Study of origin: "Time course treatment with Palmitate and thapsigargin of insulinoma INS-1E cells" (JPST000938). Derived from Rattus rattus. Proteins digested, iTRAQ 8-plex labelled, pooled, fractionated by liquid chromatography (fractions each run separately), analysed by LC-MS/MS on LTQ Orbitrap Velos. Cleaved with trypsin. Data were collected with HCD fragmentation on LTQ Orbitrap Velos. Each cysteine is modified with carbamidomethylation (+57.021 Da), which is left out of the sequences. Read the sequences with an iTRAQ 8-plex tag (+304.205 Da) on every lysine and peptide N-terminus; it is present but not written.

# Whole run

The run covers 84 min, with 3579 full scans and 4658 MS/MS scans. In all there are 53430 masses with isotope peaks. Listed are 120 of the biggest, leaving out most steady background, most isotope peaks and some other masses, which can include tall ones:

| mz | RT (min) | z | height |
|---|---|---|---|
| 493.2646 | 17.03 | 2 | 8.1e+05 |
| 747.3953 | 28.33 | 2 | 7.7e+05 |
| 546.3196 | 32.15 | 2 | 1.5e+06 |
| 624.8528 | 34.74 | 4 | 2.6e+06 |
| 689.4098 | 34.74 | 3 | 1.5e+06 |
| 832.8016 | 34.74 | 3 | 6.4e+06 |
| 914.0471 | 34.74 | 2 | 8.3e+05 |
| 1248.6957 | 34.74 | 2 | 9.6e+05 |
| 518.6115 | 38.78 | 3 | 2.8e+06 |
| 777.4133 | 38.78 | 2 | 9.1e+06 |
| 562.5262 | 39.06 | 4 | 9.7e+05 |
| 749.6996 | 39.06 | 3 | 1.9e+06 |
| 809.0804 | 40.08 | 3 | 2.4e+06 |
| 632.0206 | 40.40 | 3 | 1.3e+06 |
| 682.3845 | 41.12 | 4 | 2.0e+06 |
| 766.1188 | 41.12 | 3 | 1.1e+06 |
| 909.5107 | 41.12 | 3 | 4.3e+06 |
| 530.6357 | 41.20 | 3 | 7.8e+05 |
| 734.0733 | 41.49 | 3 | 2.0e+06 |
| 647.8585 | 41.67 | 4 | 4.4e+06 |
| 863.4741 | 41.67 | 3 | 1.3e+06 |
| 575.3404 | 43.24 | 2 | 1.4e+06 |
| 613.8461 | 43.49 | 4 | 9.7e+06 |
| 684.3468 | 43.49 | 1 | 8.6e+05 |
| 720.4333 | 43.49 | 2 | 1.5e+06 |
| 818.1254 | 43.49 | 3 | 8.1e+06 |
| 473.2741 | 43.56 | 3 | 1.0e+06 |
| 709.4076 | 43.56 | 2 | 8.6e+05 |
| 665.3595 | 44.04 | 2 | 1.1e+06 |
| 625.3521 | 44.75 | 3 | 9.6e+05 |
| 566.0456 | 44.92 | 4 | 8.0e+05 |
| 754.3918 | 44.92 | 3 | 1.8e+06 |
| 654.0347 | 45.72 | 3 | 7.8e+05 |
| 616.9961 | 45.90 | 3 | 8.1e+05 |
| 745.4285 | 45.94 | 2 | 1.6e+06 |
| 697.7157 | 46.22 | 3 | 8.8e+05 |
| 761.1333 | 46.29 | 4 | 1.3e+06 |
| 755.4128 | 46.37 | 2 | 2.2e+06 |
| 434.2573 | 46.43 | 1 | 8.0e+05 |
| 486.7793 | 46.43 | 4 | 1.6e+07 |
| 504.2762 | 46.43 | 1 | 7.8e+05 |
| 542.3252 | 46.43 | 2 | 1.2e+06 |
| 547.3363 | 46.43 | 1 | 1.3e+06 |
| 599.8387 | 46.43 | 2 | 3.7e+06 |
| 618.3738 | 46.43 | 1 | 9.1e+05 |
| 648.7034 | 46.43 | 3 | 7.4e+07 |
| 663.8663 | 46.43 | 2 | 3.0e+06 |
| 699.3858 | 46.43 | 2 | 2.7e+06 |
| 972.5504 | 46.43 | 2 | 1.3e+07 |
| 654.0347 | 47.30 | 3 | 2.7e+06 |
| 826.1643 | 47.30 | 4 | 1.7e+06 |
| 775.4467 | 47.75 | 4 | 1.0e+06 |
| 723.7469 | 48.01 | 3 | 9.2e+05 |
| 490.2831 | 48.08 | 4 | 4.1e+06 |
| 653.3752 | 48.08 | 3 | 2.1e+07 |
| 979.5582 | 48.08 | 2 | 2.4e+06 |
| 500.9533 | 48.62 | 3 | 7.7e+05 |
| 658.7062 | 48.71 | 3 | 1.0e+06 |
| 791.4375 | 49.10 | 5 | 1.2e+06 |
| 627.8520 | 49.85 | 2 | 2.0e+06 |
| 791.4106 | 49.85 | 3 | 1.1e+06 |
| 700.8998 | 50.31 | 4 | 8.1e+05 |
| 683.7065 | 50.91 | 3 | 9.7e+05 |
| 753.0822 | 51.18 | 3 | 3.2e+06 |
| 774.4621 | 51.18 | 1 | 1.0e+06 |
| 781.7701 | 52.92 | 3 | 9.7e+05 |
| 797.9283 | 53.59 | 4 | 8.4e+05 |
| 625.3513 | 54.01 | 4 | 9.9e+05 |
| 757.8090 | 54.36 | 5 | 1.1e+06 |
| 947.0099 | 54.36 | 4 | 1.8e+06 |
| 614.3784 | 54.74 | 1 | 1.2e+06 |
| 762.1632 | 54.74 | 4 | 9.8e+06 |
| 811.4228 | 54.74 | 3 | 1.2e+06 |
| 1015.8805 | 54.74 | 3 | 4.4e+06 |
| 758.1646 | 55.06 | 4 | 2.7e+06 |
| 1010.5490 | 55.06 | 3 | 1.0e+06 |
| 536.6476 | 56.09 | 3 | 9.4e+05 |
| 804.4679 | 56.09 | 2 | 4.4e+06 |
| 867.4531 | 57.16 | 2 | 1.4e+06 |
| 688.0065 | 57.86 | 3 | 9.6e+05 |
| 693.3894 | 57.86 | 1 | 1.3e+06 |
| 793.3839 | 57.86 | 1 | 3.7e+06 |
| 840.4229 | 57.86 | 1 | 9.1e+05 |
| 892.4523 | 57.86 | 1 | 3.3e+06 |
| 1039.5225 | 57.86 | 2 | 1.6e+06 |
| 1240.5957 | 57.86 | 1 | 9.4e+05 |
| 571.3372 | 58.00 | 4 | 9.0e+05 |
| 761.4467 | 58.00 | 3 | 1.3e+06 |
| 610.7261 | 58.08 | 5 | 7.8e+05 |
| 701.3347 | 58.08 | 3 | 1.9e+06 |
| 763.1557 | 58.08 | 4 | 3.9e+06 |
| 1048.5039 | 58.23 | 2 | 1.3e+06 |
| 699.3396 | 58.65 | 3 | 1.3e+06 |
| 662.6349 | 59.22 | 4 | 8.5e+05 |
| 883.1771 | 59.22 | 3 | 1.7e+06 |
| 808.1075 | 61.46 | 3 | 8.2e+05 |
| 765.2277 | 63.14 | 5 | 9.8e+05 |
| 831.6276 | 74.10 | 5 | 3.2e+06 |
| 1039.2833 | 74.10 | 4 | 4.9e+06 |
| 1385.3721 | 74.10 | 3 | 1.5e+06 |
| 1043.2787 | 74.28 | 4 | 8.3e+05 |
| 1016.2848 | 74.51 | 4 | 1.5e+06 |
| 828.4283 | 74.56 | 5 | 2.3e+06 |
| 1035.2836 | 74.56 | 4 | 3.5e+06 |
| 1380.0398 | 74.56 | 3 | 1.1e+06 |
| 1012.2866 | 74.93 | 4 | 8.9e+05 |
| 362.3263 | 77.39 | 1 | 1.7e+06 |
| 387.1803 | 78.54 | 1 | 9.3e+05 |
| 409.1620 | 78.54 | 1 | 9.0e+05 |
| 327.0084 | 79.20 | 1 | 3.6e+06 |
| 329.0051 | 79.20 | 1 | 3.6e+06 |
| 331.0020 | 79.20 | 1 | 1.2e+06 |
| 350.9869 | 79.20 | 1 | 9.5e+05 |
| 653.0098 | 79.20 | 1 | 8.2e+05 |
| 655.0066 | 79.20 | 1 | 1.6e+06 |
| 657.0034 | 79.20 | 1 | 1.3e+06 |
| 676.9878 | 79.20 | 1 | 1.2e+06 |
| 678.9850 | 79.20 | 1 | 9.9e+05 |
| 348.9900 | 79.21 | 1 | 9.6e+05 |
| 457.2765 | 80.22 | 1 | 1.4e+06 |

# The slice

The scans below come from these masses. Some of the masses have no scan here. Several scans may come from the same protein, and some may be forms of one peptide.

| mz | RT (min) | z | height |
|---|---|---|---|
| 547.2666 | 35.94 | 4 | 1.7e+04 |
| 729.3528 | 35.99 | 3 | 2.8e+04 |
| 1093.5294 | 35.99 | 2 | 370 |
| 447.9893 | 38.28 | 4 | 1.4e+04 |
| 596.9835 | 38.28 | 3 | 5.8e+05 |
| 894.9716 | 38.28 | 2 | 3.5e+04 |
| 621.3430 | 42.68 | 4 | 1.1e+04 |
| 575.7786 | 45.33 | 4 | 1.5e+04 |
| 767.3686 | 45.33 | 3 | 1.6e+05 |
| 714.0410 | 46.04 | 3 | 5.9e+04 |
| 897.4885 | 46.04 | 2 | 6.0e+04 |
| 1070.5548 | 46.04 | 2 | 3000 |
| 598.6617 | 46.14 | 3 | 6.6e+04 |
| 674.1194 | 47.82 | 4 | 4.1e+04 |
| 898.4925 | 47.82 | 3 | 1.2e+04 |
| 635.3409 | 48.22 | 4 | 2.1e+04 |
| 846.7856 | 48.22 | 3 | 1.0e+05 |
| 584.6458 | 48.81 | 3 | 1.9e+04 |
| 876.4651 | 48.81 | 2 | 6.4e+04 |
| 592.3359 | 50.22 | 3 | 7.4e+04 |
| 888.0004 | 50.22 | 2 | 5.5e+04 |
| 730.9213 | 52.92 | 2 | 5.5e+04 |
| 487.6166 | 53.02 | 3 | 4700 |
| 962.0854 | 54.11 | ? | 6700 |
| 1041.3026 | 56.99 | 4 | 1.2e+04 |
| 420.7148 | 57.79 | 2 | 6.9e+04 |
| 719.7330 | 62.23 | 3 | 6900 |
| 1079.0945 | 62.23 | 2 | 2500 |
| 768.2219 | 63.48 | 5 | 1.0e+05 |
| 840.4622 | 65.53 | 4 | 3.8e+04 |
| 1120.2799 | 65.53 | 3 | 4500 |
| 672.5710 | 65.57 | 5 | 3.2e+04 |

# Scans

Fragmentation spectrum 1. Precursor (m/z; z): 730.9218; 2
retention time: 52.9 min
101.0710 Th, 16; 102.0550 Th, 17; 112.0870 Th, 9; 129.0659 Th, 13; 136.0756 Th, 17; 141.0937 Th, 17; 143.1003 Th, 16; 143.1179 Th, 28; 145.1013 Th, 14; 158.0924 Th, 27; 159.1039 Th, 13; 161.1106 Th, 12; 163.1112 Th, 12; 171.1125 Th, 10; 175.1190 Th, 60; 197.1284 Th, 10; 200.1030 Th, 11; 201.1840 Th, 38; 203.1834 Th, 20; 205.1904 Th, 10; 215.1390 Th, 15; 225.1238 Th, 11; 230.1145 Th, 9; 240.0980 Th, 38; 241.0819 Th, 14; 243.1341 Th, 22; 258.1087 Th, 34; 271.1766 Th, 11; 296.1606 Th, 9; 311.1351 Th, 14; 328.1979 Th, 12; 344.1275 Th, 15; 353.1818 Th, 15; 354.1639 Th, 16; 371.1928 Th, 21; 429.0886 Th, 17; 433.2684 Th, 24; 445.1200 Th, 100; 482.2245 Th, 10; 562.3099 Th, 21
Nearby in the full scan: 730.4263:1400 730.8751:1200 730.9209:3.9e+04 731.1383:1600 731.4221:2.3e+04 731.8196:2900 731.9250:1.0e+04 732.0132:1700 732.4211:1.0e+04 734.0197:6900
Labelled peaks:
101.07 immonium Q
102.06 immonium E
112.09 immonium R-NH3
158.09 y1-NH3
175.12 y1
271.18 y2-NH3
328.20 y3-NH3
433.27 b1
562.31 b2
Match: QELEQALGIR - 0.90
From: SWI/SNF related, matrix associated, actin dependent regulator of chromatin, subfamily d, member 1 (Smarcd1, D3ZBS9, Rattus norvegicus)

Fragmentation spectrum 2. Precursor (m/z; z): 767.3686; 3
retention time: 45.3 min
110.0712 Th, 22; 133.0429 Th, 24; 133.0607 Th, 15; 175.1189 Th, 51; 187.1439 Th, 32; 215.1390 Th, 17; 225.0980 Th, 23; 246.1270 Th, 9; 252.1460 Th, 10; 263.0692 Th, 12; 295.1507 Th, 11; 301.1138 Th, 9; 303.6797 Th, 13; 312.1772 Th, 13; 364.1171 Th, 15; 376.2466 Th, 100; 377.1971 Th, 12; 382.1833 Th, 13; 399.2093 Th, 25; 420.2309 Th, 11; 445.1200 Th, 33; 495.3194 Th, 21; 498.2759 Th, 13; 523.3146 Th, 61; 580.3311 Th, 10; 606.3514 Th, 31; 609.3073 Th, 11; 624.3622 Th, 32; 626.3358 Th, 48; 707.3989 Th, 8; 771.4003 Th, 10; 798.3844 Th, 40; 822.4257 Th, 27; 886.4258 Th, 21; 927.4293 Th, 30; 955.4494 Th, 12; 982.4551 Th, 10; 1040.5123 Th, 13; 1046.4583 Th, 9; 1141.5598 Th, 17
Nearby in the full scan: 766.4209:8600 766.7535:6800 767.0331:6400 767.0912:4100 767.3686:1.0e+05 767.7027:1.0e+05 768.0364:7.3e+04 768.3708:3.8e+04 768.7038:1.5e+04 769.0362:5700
Labelled peaks:
110.07 immonium H
133.04 immonium C(cam)
175.12 y1
187.14 int IT-CO
215.14 int IT
225.10 int SH
263.07 int M(+15.99)D
295.15 y2-NH3
301.11 int GDQ
312.18 y2
364.12 int TM(+15.99)D
376.25 b1
382.18 y3-NH3
399.21 y3
495.32 a2
498.28 y4
523.31 b2
606.35 b3-H2O
609.31 y5-NH3
624.36 b3
626.34 y5
707.40 b4-CH4SO
771.40 b4
798.38 y7
822.43 b5-CH4SO
886.43 b5
927.43 y8
982.46 b6-CH4SO
1040.51 y9
1046.46 b6
1141.56 y10
Match: AFTM(+15.99)DCITLEGDQVSHR - 0.99
From: Structural maintenance of chromosomes protein 3 (Smc3, P97690, Rattus norvegicus)

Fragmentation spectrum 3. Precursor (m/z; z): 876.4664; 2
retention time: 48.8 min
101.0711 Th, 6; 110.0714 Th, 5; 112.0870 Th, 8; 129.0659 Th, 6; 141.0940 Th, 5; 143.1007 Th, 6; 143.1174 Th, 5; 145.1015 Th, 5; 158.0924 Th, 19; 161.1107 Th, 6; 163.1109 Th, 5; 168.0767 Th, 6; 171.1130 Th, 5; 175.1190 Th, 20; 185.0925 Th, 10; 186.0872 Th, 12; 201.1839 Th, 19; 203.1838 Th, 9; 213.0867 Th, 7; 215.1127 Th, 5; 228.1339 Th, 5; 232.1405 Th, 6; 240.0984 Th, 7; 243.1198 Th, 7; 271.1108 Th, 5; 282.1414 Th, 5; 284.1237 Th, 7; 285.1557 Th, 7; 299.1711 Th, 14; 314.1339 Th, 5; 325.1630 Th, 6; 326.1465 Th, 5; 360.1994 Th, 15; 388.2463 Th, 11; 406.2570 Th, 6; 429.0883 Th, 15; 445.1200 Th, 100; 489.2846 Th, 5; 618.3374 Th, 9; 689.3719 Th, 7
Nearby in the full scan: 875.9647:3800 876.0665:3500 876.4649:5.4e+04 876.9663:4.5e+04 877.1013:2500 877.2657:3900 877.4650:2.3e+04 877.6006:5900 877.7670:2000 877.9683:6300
Labelled peaks:
101.07 immonium Q
112.09 immonium R-NH3
158.09 y1-NH3
175.12 y1
215.11 y2-NH3
232.14 y2
360.20 y3
406.26 b1
618.34 b3-CH4SO
689.37 b4-CH4SO
Match: TM(+15.99)EAVQGLLEQGR - 0.90
From: Fatty acid synthase (Fasn, P12785, Rattus norvegicus)

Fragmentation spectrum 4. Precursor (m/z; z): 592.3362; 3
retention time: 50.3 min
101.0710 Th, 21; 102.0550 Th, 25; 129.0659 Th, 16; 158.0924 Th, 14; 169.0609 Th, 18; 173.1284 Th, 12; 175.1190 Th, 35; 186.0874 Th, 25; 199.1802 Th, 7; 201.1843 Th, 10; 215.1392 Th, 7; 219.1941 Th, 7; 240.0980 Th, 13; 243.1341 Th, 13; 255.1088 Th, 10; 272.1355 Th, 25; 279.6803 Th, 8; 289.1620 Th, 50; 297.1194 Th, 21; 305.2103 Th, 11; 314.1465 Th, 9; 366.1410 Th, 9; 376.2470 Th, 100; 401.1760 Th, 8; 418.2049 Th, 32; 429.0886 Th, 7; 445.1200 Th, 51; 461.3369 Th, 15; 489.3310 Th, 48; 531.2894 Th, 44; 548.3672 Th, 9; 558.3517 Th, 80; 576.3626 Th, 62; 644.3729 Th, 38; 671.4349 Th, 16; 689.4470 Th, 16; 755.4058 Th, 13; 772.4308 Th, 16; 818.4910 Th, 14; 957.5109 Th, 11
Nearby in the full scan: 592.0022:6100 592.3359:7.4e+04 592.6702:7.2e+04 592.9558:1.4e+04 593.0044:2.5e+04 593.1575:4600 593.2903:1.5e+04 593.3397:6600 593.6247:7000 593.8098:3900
Labelled peaks:
101.07 immonium Q
102.06 immonium E
158.09 y1-NH3
175.12 y1
186.09 int GQ
215.14 int LE-CO
243.13 int LE
272.14 y2-NH3
289.16 y2
305.21 cleaved tag
314.15 int GQQ
376.25 b1
401.18 y3-NH3
418.20 y3
461.34 a2
489.33 b2
531.29 y4
548.37 a3
558.35 b3-H2O
576.36 b3
644.37 y5
671.43 b4-H2O
689.45 b4
755.41 y6-NH3
772.43 y6
818.49 b5
957.51 y8
Match: ALSLEGQQLIENR - 0.99
From: Guanine nucleotide exchange factor DBS (Mcf2l, Q63406, Rattus norvegicus)

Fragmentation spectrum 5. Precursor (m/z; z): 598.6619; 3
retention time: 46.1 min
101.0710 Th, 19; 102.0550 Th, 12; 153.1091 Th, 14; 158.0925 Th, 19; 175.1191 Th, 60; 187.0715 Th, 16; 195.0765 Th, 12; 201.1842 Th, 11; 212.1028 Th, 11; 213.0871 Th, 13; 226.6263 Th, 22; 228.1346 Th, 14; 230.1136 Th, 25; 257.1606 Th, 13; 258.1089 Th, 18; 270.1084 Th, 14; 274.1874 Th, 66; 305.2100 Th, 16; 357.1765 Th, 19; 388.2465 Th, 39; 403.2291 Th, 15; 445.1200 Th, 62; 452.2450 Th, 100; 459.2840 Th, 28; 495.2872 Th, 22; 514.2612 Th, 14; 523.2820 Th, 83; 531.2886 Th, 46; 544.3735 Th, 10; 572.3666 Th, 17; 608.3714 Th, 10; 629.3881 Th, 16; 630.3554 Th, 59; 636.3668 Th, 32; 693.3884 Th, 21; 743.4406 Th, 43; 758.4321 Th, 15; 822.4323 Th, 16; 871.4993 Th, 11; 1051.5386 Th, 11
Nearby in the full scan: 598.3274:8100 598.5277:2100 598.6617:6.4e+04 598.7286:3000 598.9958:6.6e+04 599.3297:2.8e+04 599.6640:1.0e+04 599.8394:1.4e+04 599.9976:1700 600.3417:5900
Labelled peaks:
101.07 immonium Q
102.06 immonium E
158.09 y1-NH3
175.12 y1
187.07 int GE
212.10 int TQ-H2O
228.13 int VQ
230.11 int TQ
257.16 y2-NH3
258.11 int QE
274.19 y2
305.21 cleaved tag
357.18 int VQE
403.23 y3
452.25 b1
459.28 b2-CH4SO
495.29 a2
514.26 y4-NH3
523.28 b2
531.29 y4
572.37 b3-CH4SO
608.37 a3
629.39 b4-CH4SO
630.36 y5
636.37 b3
693.39 b4
743.44 y6
758.43 b5-CH4SO
822.43 b5
871.50 y7
1051.54 b7
Match: M(+15.99)ALGETQLVQEVR - 0.99
From: RNA binding motif protein 19 (Rbm19, A0ABK0LLW4, Rattus norvegicus)

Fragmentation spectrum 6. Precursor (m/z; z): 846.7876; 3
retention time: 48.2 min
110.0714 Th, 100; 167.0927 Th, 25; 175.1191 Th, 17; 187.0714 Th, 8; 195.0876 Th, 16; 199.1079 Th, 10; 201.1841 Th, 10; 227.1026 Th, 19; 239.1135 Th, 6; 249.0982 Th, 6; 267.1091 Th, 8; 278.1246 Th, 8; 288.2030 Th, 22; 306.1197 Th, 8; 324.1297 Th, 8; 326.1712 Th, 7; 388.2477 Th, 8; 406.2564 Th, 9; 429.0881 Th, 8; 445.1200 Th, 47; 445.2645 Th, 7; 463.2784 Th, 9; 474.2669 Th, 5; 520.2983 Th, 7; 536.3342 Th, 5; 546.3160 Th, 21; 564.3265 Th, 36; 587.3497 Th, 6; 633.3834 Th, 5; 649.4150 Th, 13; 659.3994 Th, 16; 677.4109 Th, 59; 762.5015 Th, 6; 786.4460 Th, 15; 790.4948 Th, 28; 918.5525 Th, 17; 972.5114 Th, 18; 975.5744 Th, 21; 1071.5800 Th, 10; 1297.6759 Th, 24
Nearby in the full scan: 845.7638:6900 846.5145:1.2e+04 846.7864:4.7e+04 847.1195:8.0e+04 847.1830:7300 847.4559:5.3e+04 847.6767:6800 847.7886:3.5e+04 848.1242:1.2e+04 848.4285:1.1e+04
Labelled peaks:
110.07 immonium H
167.09 int GH-CO
175.12 y1
187.07 int GE
195.09 int GH
199.11 int EP-CO
227.10 int EP
239.11 int HE-CO
249.10 int HE-H2O
267.11 int HE
288.20 y2
306.12 int GHE-H2O
324.13 int GHE
326.17 int PEV
406.26 b1
445.26 b2-H2O
463.28 b2
474.27 y4
536.33 a3
546.32 b3-H2O
564.33 b3
587.35 y5
649.42 a4
659.40 b4-H2O
677.41 b4
762.50 a5
786.45 y7
790.49 b5
918.55 b6
972.51 y9
975.57 b7
1071.58 y10
1297.68 y12
Match: TGTLIQGHEPEVGEAQLGELR - 0.99
From: Zinc finger protein 516 (Zfp516, A0ABK0LHI7, Rattus norvegicus)

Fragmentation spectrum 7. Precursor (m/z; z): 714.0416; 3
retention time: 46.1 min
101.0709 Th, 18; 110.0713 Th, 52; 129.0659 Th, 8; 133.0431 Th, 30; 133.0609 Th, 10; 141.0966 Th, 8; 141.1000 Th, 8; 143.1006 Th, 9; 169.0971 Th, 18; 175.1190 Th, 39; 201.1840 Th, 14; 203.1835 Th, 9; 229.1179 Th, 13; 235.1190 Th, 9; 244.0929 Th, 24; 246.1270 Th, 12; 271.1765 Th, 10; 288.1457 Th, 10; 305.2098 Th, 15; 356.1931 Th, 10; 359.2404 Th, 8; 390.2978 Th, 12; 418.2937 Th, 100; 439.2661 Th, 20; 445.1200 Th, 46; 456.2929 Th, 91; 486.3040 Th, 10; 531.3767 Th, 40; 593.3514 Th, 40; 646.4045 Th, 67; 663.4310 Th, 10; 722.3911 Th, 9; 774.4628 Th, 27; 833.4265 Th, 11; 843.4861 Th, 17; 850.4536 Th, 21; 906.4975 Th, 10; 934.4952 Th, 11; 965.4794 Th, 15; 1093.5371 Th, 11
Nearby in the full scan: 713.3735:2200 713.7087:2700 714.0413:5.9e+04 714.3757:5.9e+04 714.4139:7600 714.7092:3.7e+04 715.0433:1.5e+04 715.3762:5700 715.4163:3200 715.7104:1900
Labelled peaks:
101.07 immonium Q
110.07 immonium H
133.04 immonium C(cam)
141.10 int PA-CO
169.10 int PA
175.12 y1
229.12 int LD
235.12 int HP
244.09 int DQ
271.18 y2-NH3
305.21 cleaved tag
359.24 y3
390.30 a1
418.29 b1
439.27 y4-NH3
456.29 y4
531.38 b2
593.35 y5
646.40 b3
722.39 y6
774.46 b4
833.43 y7-NH3
850.45 y7
906.50 a5
934.50 b5
965.48 y8
1093.54 y9
Match: LLDQCIQDQEHPAIR - 0.99
From: Ran-binding protein 6 (Ranbp6, D4A634, Rattus norvegicus)

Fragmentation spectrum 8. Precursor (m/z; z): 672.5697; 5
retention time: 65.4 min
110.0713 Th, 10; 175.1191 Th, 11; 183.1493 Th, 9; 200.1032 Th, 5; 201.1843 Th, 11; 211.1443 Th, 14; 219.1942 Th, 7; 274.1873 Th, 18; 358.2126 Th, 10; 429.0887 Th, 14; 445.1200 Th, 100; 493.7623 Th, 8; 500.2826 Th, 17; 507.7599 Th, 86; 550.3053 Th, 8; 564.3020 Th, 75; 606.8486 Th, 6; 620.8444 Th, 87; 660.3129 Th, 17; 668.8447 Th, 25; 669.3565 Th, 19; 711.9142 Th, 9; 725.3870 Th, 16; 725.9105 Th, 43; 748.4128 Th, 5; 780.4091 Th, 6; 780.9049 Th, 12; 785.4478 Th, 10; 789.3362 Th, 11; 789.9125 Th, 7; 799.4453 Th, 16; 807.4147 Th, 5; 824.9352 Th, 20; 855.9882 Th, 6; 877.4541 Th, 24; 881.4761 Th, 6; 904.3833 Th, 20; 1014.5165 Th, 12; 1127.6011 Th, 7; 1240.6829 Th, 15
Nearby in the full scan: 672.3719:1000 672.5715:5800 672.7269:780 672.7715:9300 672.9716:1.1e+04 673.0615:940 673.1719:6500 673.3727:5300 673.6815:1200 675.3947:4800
Labelled peaks:
110.07 immonium H
175.12 y1
183.15 int LP-CO
200.10 int AQ
211.14 int LP
274.19 y2
358.21 int PLF
500.28 y4
507.76 b6(2+)
564.30 b7(2+)
620.84 b8(2+)
660.31 y5
668.84 y8(2+)
669.36 y8(2+) M+1
725.39 y9(2+)
725.91 b10(2+)
748.41 b4
780.41 y10-H2O(2+)
780.90 y10-NH3(2+)
799.45 b11(2+)
824.94 y11(2+)
855.99 b12(2+)
877.45 b5
881.48 y12(2+)
904.38 y7
1014.52 b6
1127.60 b7
1240.68 b8
Match: DNTIEHLLPLFLAQLKDECPEVR - 0.99
From: Protein phosphatase 2 scaffold subunit A alpha (Ppp2r1a, A0ABK0M661, Rattus norvegicus)

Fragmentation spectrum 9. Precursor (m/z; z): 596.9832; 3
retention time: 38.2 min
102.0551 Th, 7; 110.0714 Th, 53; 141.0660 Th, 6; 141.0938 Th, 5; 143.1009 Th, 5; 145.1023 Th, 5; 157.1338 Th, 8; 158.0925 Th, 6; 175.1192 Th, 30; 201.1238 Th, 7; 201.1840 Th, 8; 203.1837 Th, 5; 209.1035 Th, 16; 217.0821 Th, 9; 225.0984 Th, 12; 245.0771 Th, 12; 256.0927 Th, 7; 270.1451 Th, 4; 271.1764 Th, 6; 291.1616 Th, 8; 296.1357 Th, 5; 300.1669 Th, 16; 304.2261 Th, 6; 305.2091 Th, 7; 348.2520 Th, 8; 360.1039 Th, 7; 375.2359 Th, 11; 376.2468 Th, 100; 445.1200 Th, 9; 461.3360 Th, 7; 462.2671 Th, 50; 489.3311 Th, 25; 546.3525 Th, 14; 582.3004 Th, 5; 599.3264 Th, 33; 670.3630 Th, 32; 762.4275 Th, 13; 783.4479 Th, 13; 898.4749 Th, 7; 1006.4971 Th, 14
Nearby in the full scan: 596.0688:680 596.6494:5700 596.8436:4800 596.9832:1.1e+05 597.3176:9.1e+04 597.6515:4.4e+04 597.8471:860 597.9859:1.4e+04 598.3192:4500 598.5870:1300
Labelled peaks:
102.06 immonium E
110.07 immonium H
158.09 y1-NH3
175.12 y1
201.12 int SI
209.10 int AH
217.08 int TD
225.10 int HS
245.08 int DE
271.18 y2-NH3
291.16 y5-H2O(2+)
296.14 int AHS
300.17 y5(2+)
305.21 cleaved tag
348.25 a1
360.10 int DED
375.24 y3
376.25 b1
461.34 a2
462.27 y4
489.33 b2
546.35 b3
582.30 y5-NH3
599.33 y5
670.36 y6
762.43 b5
783.45 y7
898.47 y8
1006.50 b7
Match: AIGTDEDLAHSSIR - 0.99
From: Cysteine desulfurase (Nfs1, Q99P39, Rattus norvegicus)

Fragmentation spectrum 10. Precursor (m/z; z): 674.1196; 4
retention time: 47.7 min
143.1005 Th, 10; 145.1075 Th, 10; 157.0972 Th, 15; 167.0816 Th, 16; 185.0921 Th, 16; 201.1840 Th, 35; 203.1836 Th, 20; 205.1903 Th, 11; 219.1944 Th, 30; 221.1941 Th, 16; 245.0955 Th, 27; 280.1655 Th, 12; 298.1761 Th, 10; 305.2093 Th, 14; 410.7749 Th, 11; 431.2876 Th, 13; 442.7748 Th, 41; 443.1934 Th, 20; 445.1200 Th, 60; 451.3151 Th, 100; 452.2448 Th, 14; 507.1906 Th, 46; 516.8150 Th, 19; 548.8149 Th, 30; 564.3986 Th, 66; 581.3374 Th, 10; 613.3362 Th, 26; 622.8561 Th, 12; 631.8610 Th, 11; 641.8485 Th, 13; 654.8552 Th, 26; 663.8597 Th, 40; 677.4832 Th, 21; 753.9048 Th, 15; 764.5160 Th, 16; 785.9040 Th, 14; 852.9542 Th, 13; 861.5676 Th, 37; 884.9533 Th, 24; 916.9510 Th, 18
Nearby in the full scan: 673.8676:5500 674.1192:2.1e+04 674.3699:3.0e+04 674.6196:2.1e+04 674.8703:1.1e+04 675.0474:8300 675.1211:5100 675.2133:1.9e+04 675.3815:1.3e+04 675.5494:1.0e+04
Labelled peaks:
157.10 int PS-CO
167.08 int PS-H2O
185.09 int PS
245.10 int PM(+15.99)
280.17 int PSL-H2O
298.18 int PSL
305.21 cleaved tag
431.29 y5(2+)
442.77 b2(2+)
451.32 y1
452.24 b1
507.19 int PM(+15.99)FD
548.81 b4(2+)
564.40 y2
613.34 b5(2+)
654.86 b6-H2O(2+)
663.86 b6(2+)
677.48 y3
764.52 y4
785.90 b8(2+)
861.57 y5
916.95 b10(2+)
Match: M(+15.99)KPDETPM(+15.99)FDPSLLK - 0.99
From: Glucosamine 6-phosphate N-acetyltransferase (Gnpnat1, A0A8I6AKF3, Rattus norvegicus)

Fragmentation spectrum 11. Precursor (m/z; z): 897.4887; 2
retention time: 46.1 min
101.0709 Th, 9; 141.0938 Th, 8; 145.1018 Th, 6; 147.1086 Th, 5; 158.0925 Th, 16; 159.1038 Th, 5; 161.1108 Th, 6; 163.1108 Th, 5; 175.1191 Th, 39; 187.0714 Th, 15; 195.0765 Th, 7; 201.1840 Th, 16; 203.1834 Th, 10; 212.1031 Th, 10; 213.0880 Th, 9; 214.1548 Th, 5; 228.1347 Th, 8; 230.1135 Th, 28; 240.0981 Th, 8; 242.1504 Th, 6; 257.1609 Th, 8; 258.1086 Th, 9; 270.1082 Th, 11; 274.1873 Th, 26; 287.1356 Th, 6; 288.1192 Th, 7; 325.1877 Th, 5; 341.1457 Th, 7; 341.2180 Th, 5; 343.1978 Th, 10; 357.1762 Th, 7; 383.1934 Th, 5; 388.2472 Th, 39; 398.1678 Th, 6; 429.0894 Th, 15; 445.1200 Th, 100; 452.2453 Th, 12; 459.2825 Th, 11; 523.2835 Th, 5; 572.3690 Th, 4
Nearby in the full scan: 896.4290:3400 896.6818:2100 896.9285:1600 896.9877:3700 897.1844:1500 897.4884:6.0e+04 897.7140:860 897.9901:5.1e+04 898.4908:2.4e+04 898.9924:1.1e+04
The same neutral mass as scan 5, at another charge and at about the same time. Shared peaks include that scan's b1, b2, y1 and y2.
Labelled peaks:
101.07 immonium Q
158.09 y1-NH3
175.12 y1
242.15 int ALG
257.16 y2-NH3
270.11 int GET-H2O
274.19 y2
288.12 int GET
325.19 int TQL-H2O
341.22 int QLV
343.20 int TQL
357.18 int VQE
452.25 b1
459.28 b2-CH4SO
523.28 b2
572.37 b3-CH4SO
Match: M(+15.99)ALGETQLVQEVR - 0.90
From: RNA binding motif protein 19 (Rbm19, A0ABK0LLW4, Rattus norvegicus)

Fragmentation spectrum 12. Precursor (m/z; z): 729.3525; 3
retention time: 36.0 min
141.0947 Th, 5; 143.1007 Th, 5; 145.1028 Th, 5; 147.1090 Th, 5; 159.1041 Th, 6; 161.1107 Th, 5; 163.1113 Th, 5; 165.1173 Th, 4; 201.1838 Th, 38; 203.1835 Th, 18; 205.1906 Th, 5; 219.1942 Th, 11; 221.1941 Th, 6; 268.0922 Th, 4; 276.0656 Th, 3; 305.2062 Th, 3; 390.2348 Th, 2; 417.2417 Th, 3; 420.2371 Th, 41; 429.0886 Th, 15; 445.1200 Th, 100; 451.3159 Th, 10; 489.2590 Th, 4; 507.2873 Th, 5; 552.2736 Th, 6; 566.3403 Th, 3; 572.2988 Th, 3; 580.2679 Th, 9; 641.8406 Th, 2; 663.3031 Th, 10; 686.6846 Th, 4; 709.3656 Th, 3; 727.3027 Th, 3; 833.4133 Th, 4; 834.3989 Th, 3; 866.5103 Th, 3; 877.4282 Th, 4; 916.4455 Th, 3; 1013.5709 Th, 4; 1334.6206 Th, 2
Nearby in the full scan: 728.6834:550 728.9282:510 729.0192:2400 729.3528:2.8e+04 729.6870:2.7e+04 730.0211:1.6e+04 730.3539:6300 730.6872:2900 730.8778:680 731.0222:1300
Labelled peaks:
305.21 cleaved tag
390.23 y4(2+)
420.24 b1
451.32 y1
507.29 y6(2+)
552.27 a2
566.34 y2
580.27 b2
663.30 b3-CH4SO
727.30 b3
833.41 b5-CH4SO
866.51 y5
1013.57 y6
Match: DCM(+15.99)LGM(+15.99)EFSGRDK - 0.99
From: Fatty acid synthase (Fasn, P12785, Rattus norvegicus)

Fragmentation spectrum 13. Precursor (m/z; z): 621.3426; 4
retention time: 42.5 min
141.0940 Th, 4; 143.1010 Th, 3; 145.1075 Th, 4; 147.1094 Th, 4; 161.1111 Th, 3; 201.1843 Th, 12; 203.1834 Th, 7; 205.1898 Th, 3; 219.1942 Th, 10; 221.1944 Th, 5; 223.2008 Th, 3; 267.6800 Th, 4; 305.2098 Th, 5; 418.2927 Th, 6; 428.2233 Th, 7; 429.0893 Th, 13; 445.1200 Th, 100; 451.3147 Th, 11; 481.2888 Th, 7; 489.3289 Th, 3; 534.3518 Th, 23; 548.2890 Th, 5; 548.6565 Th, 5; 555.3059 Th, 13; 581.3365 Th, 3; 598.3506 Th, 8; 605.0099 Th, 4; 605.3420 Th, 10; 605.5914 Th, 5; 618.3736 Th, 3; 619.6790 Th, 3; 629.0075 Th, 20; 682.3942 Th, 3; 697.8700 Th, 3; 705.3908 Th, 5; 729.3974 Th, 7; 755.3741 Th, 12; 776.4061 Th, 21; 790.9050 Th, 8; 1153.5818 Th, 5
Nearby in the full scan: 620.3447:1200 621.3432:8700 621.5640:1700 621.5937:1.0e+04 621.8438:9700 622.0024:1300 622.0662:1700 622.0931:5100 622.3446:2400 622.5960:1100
Labelled peaks:
305.21 cleaved tag
451.31 y1
534.35 y2-CH4SO
548.29 b3
598.35 y2
605.34 prec-CH4SO(4+)
605.59 prec-CH4SO(4+) M+1
629.01 b15(3+)
729.40 b11(2+)
776.41 b5
Match: GGELDISLRPDGRVDM(+15.99)K - 0.90
From: Phenazine biosynthesis-like domain-containing protein (Pbld, Q68G31, Rattus norvegicus)

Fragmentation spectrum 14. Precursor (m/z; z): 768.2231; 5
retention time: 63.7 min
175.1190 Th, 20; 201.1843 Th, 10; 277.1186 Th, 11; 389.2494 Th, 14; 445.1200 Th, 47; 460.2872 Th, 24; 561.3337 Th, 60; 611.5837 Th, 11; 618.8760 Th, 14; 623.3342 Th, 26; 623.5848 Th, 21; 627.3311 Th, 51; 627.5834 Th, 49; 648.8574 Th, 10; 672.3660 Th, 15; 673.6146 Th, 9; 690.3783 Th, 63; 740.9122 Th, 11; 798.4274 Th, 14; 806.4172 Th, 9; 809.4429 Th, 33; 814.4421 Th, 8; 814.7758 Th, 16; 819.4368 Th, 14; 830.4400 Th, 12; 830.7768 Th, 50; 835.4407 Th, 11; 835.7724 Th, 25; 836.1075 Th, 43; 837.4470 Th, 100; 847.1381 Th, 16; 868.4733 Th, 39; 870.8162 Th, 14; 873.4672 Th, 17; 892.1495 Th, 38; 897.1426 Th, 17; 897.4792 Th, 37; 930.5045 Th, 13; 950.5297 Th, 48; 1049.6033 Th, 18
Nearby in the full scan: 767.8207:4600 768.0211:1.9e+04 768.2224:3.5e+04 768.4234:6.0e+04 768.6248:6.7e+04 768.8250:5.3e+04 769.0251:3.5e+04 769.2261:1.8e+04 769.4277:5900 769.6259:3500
Labelled peaks: nothing assigned
Match: unassigned

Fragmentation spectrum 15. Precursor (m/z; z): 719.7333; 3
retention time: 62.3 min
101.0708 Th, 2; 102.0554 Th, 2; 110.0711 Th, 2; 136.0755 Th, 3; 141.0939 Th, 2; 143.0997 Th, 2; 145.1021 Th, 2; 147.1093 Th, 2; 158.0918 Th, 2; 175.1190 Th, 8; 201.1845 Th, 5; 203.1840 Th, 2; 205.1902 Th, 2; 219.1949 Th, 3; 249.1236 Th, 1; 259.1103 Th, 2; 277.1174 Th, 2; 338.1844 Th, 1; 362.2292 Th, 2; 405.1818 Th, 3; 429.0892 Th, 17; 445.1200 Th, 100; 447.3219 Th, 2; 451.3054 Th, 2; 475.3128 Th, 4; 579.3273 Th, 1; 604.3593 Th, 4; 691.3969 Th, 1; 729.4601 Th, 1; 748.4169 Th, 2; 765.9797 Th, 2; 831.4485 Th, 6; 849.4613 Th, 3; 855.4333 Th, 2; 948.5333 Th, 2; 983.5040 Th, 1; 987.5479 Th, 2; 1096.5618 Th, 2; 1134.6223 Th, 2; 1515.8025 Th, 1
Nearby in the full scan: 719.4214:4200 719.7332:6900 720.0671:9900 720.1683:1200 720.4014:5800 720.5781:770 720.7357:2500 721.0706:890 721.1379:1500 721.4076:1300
Labelled peaks:
101.07 immonium Q
102.06 immonium E
136.08 immonium Y
158.09 y1-NH3
175.12 y1
338.18 y2
362.23 b1
405.18 int QFE
447.32 a2
475.31 b2
579.33 y4
604.36 b3
691.40 b4
748.42 b5
831.45 b6-H2O
849.46 b6
855.43 y6
948.53 b7
983.50 y7
1096.56 y8
Match: GLESGTVLIQFEQLYR - 0.99
From: protein-tyrosine-phosphatase (Ptpn3, A0ABK0L0K4, Rattus norvegicus)

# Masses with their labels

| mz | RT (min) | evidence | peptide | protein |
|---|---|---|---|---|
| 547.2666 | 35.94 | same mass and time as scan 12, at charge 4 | DCM(+15.99)LGM(+15.99)EFSGRDK | Fasn |
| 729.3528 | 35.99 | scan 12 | DCM(+15.99)LGM(+15.99)EFSGRDK | Fasn |
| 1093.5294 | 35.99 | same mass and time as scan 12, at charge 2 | DCM(+15.99)LGM(+15.99)EFSGRDK | Fasn |
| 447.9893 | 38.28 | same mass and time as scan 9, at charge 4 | AIGTDEDLAHSSIR | Nfs1 |
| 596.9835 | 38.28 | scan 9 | AIGTDEDLAHSSIR | Nfs1 |
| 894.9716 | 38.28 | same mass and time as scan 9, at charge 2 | AIGTDEDLAHSSIR | Nfs1 |
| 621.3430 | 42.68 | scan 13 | GGELDISLRPDGRVDM(+15.99)K | Pbld |
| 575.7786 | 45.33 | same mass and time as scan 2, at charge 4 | AFTM(+15.99)DCITLEGDQVSHR | Smc3 |
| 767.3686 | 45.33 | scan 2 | AFTM(+15.99)DCITLEGDQVSHR | Smc3 |
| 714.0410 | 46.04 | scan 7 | LLDQCIQDQEHPAIR | Ranbp6 |
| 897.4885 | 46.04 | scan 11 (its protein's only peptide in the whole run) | M(+15.99)ALGETQLVQEVR | Rbm19 (rests on one peptide) |
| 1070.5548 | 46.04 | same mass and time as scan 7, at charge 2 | LLDQCIQDQEHPAIR | Ranbp6 |
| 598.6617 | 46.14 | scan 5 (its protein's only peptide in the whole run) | M(+15.99)ALGETQLVQEVR | Rbm19 (rests on one peptide) |
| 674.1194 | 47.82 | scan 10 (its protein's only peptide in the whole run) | M(+15.99)KPDETPM(+15.99)FDPSLLK | Gnpnat1 (rests on one peptide) |
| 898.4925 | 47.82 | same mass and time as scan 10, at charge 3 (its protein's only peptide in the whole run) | M(+15.99)KPDETPM(+15.99)FDPSLLK | Gnpnat1 (rests on one peptide) |
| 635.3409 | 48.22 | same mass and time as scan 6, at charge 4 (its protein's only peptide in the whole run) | TGTLIQGHEPEVGEAQLGELR | Zfp516 (rests on one peptide) |
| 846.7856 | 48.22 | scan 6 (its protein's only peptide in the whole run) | TGTLIQGHEPEVGEAQLGELR | Zfp516 (rests on one peptide) |
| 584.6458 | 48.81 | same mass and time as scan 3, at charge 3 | TM(+15.99)EAVQGLLEQGR | Fasn |
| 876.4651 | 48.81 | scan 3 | TM(+15.99)EAVQGLLEQGR | Fasn |
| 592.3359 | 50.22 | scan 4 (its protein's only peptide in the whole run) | ALSLEGQQLIENR | Mcf2l (rests on one peptide) |
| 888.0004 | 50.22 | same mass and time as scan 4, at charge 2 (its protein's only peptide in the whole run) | ALSLEGQQLIENR | Mcf2l (rests on one peptide) |
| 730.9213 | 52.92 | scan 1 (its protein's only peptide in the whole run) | QELEQALGIR | Smarcd1 (rests on one peptide) |
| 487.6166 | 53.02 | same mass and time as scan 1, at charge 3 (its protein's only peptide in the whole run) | QELEQALGIR | Smarcd1 (rests on one peptide) |
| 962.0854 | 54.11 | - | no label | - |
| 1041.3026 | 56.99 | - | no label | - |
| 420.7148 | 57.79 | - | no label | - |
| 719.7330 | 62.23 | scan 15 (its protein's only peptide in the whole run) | GLESGTVLIQFEQLYR | Ptpn3 (rests on one peptide) |
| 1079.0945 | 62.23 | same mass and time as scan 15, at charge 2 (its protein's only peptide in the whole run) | GLESGTVLIQFEQLYR | Ptpn3 (rests on one peptide) |
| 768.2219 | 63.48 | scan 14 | no label | - |
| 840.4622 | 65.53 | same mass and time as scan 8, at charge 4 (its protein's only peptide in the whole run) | DNTIEHLLPLFLAQLKDECPEVR | Ppp2r1a (rests on one peptide) |
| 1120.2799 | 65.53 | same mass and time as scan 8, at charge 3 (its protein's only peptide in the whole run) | DNTIEHLLPLFLAQLKDECPEVR | Ppp2r1a (rests on one peptide) |
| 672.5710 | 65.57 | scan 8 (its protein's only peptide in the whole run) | DNTIEHLLPLFLAQLKDECPEVR | Ppp2r1a (rests on one peptide) |

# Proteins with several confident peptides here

- Scans 3 and 12: 2 peptides of Fatty acid synthase (Fasn, P12785, Rattus norvegicus). These scans cover residues 430-442 and 1590-1602 of its 2505 residues.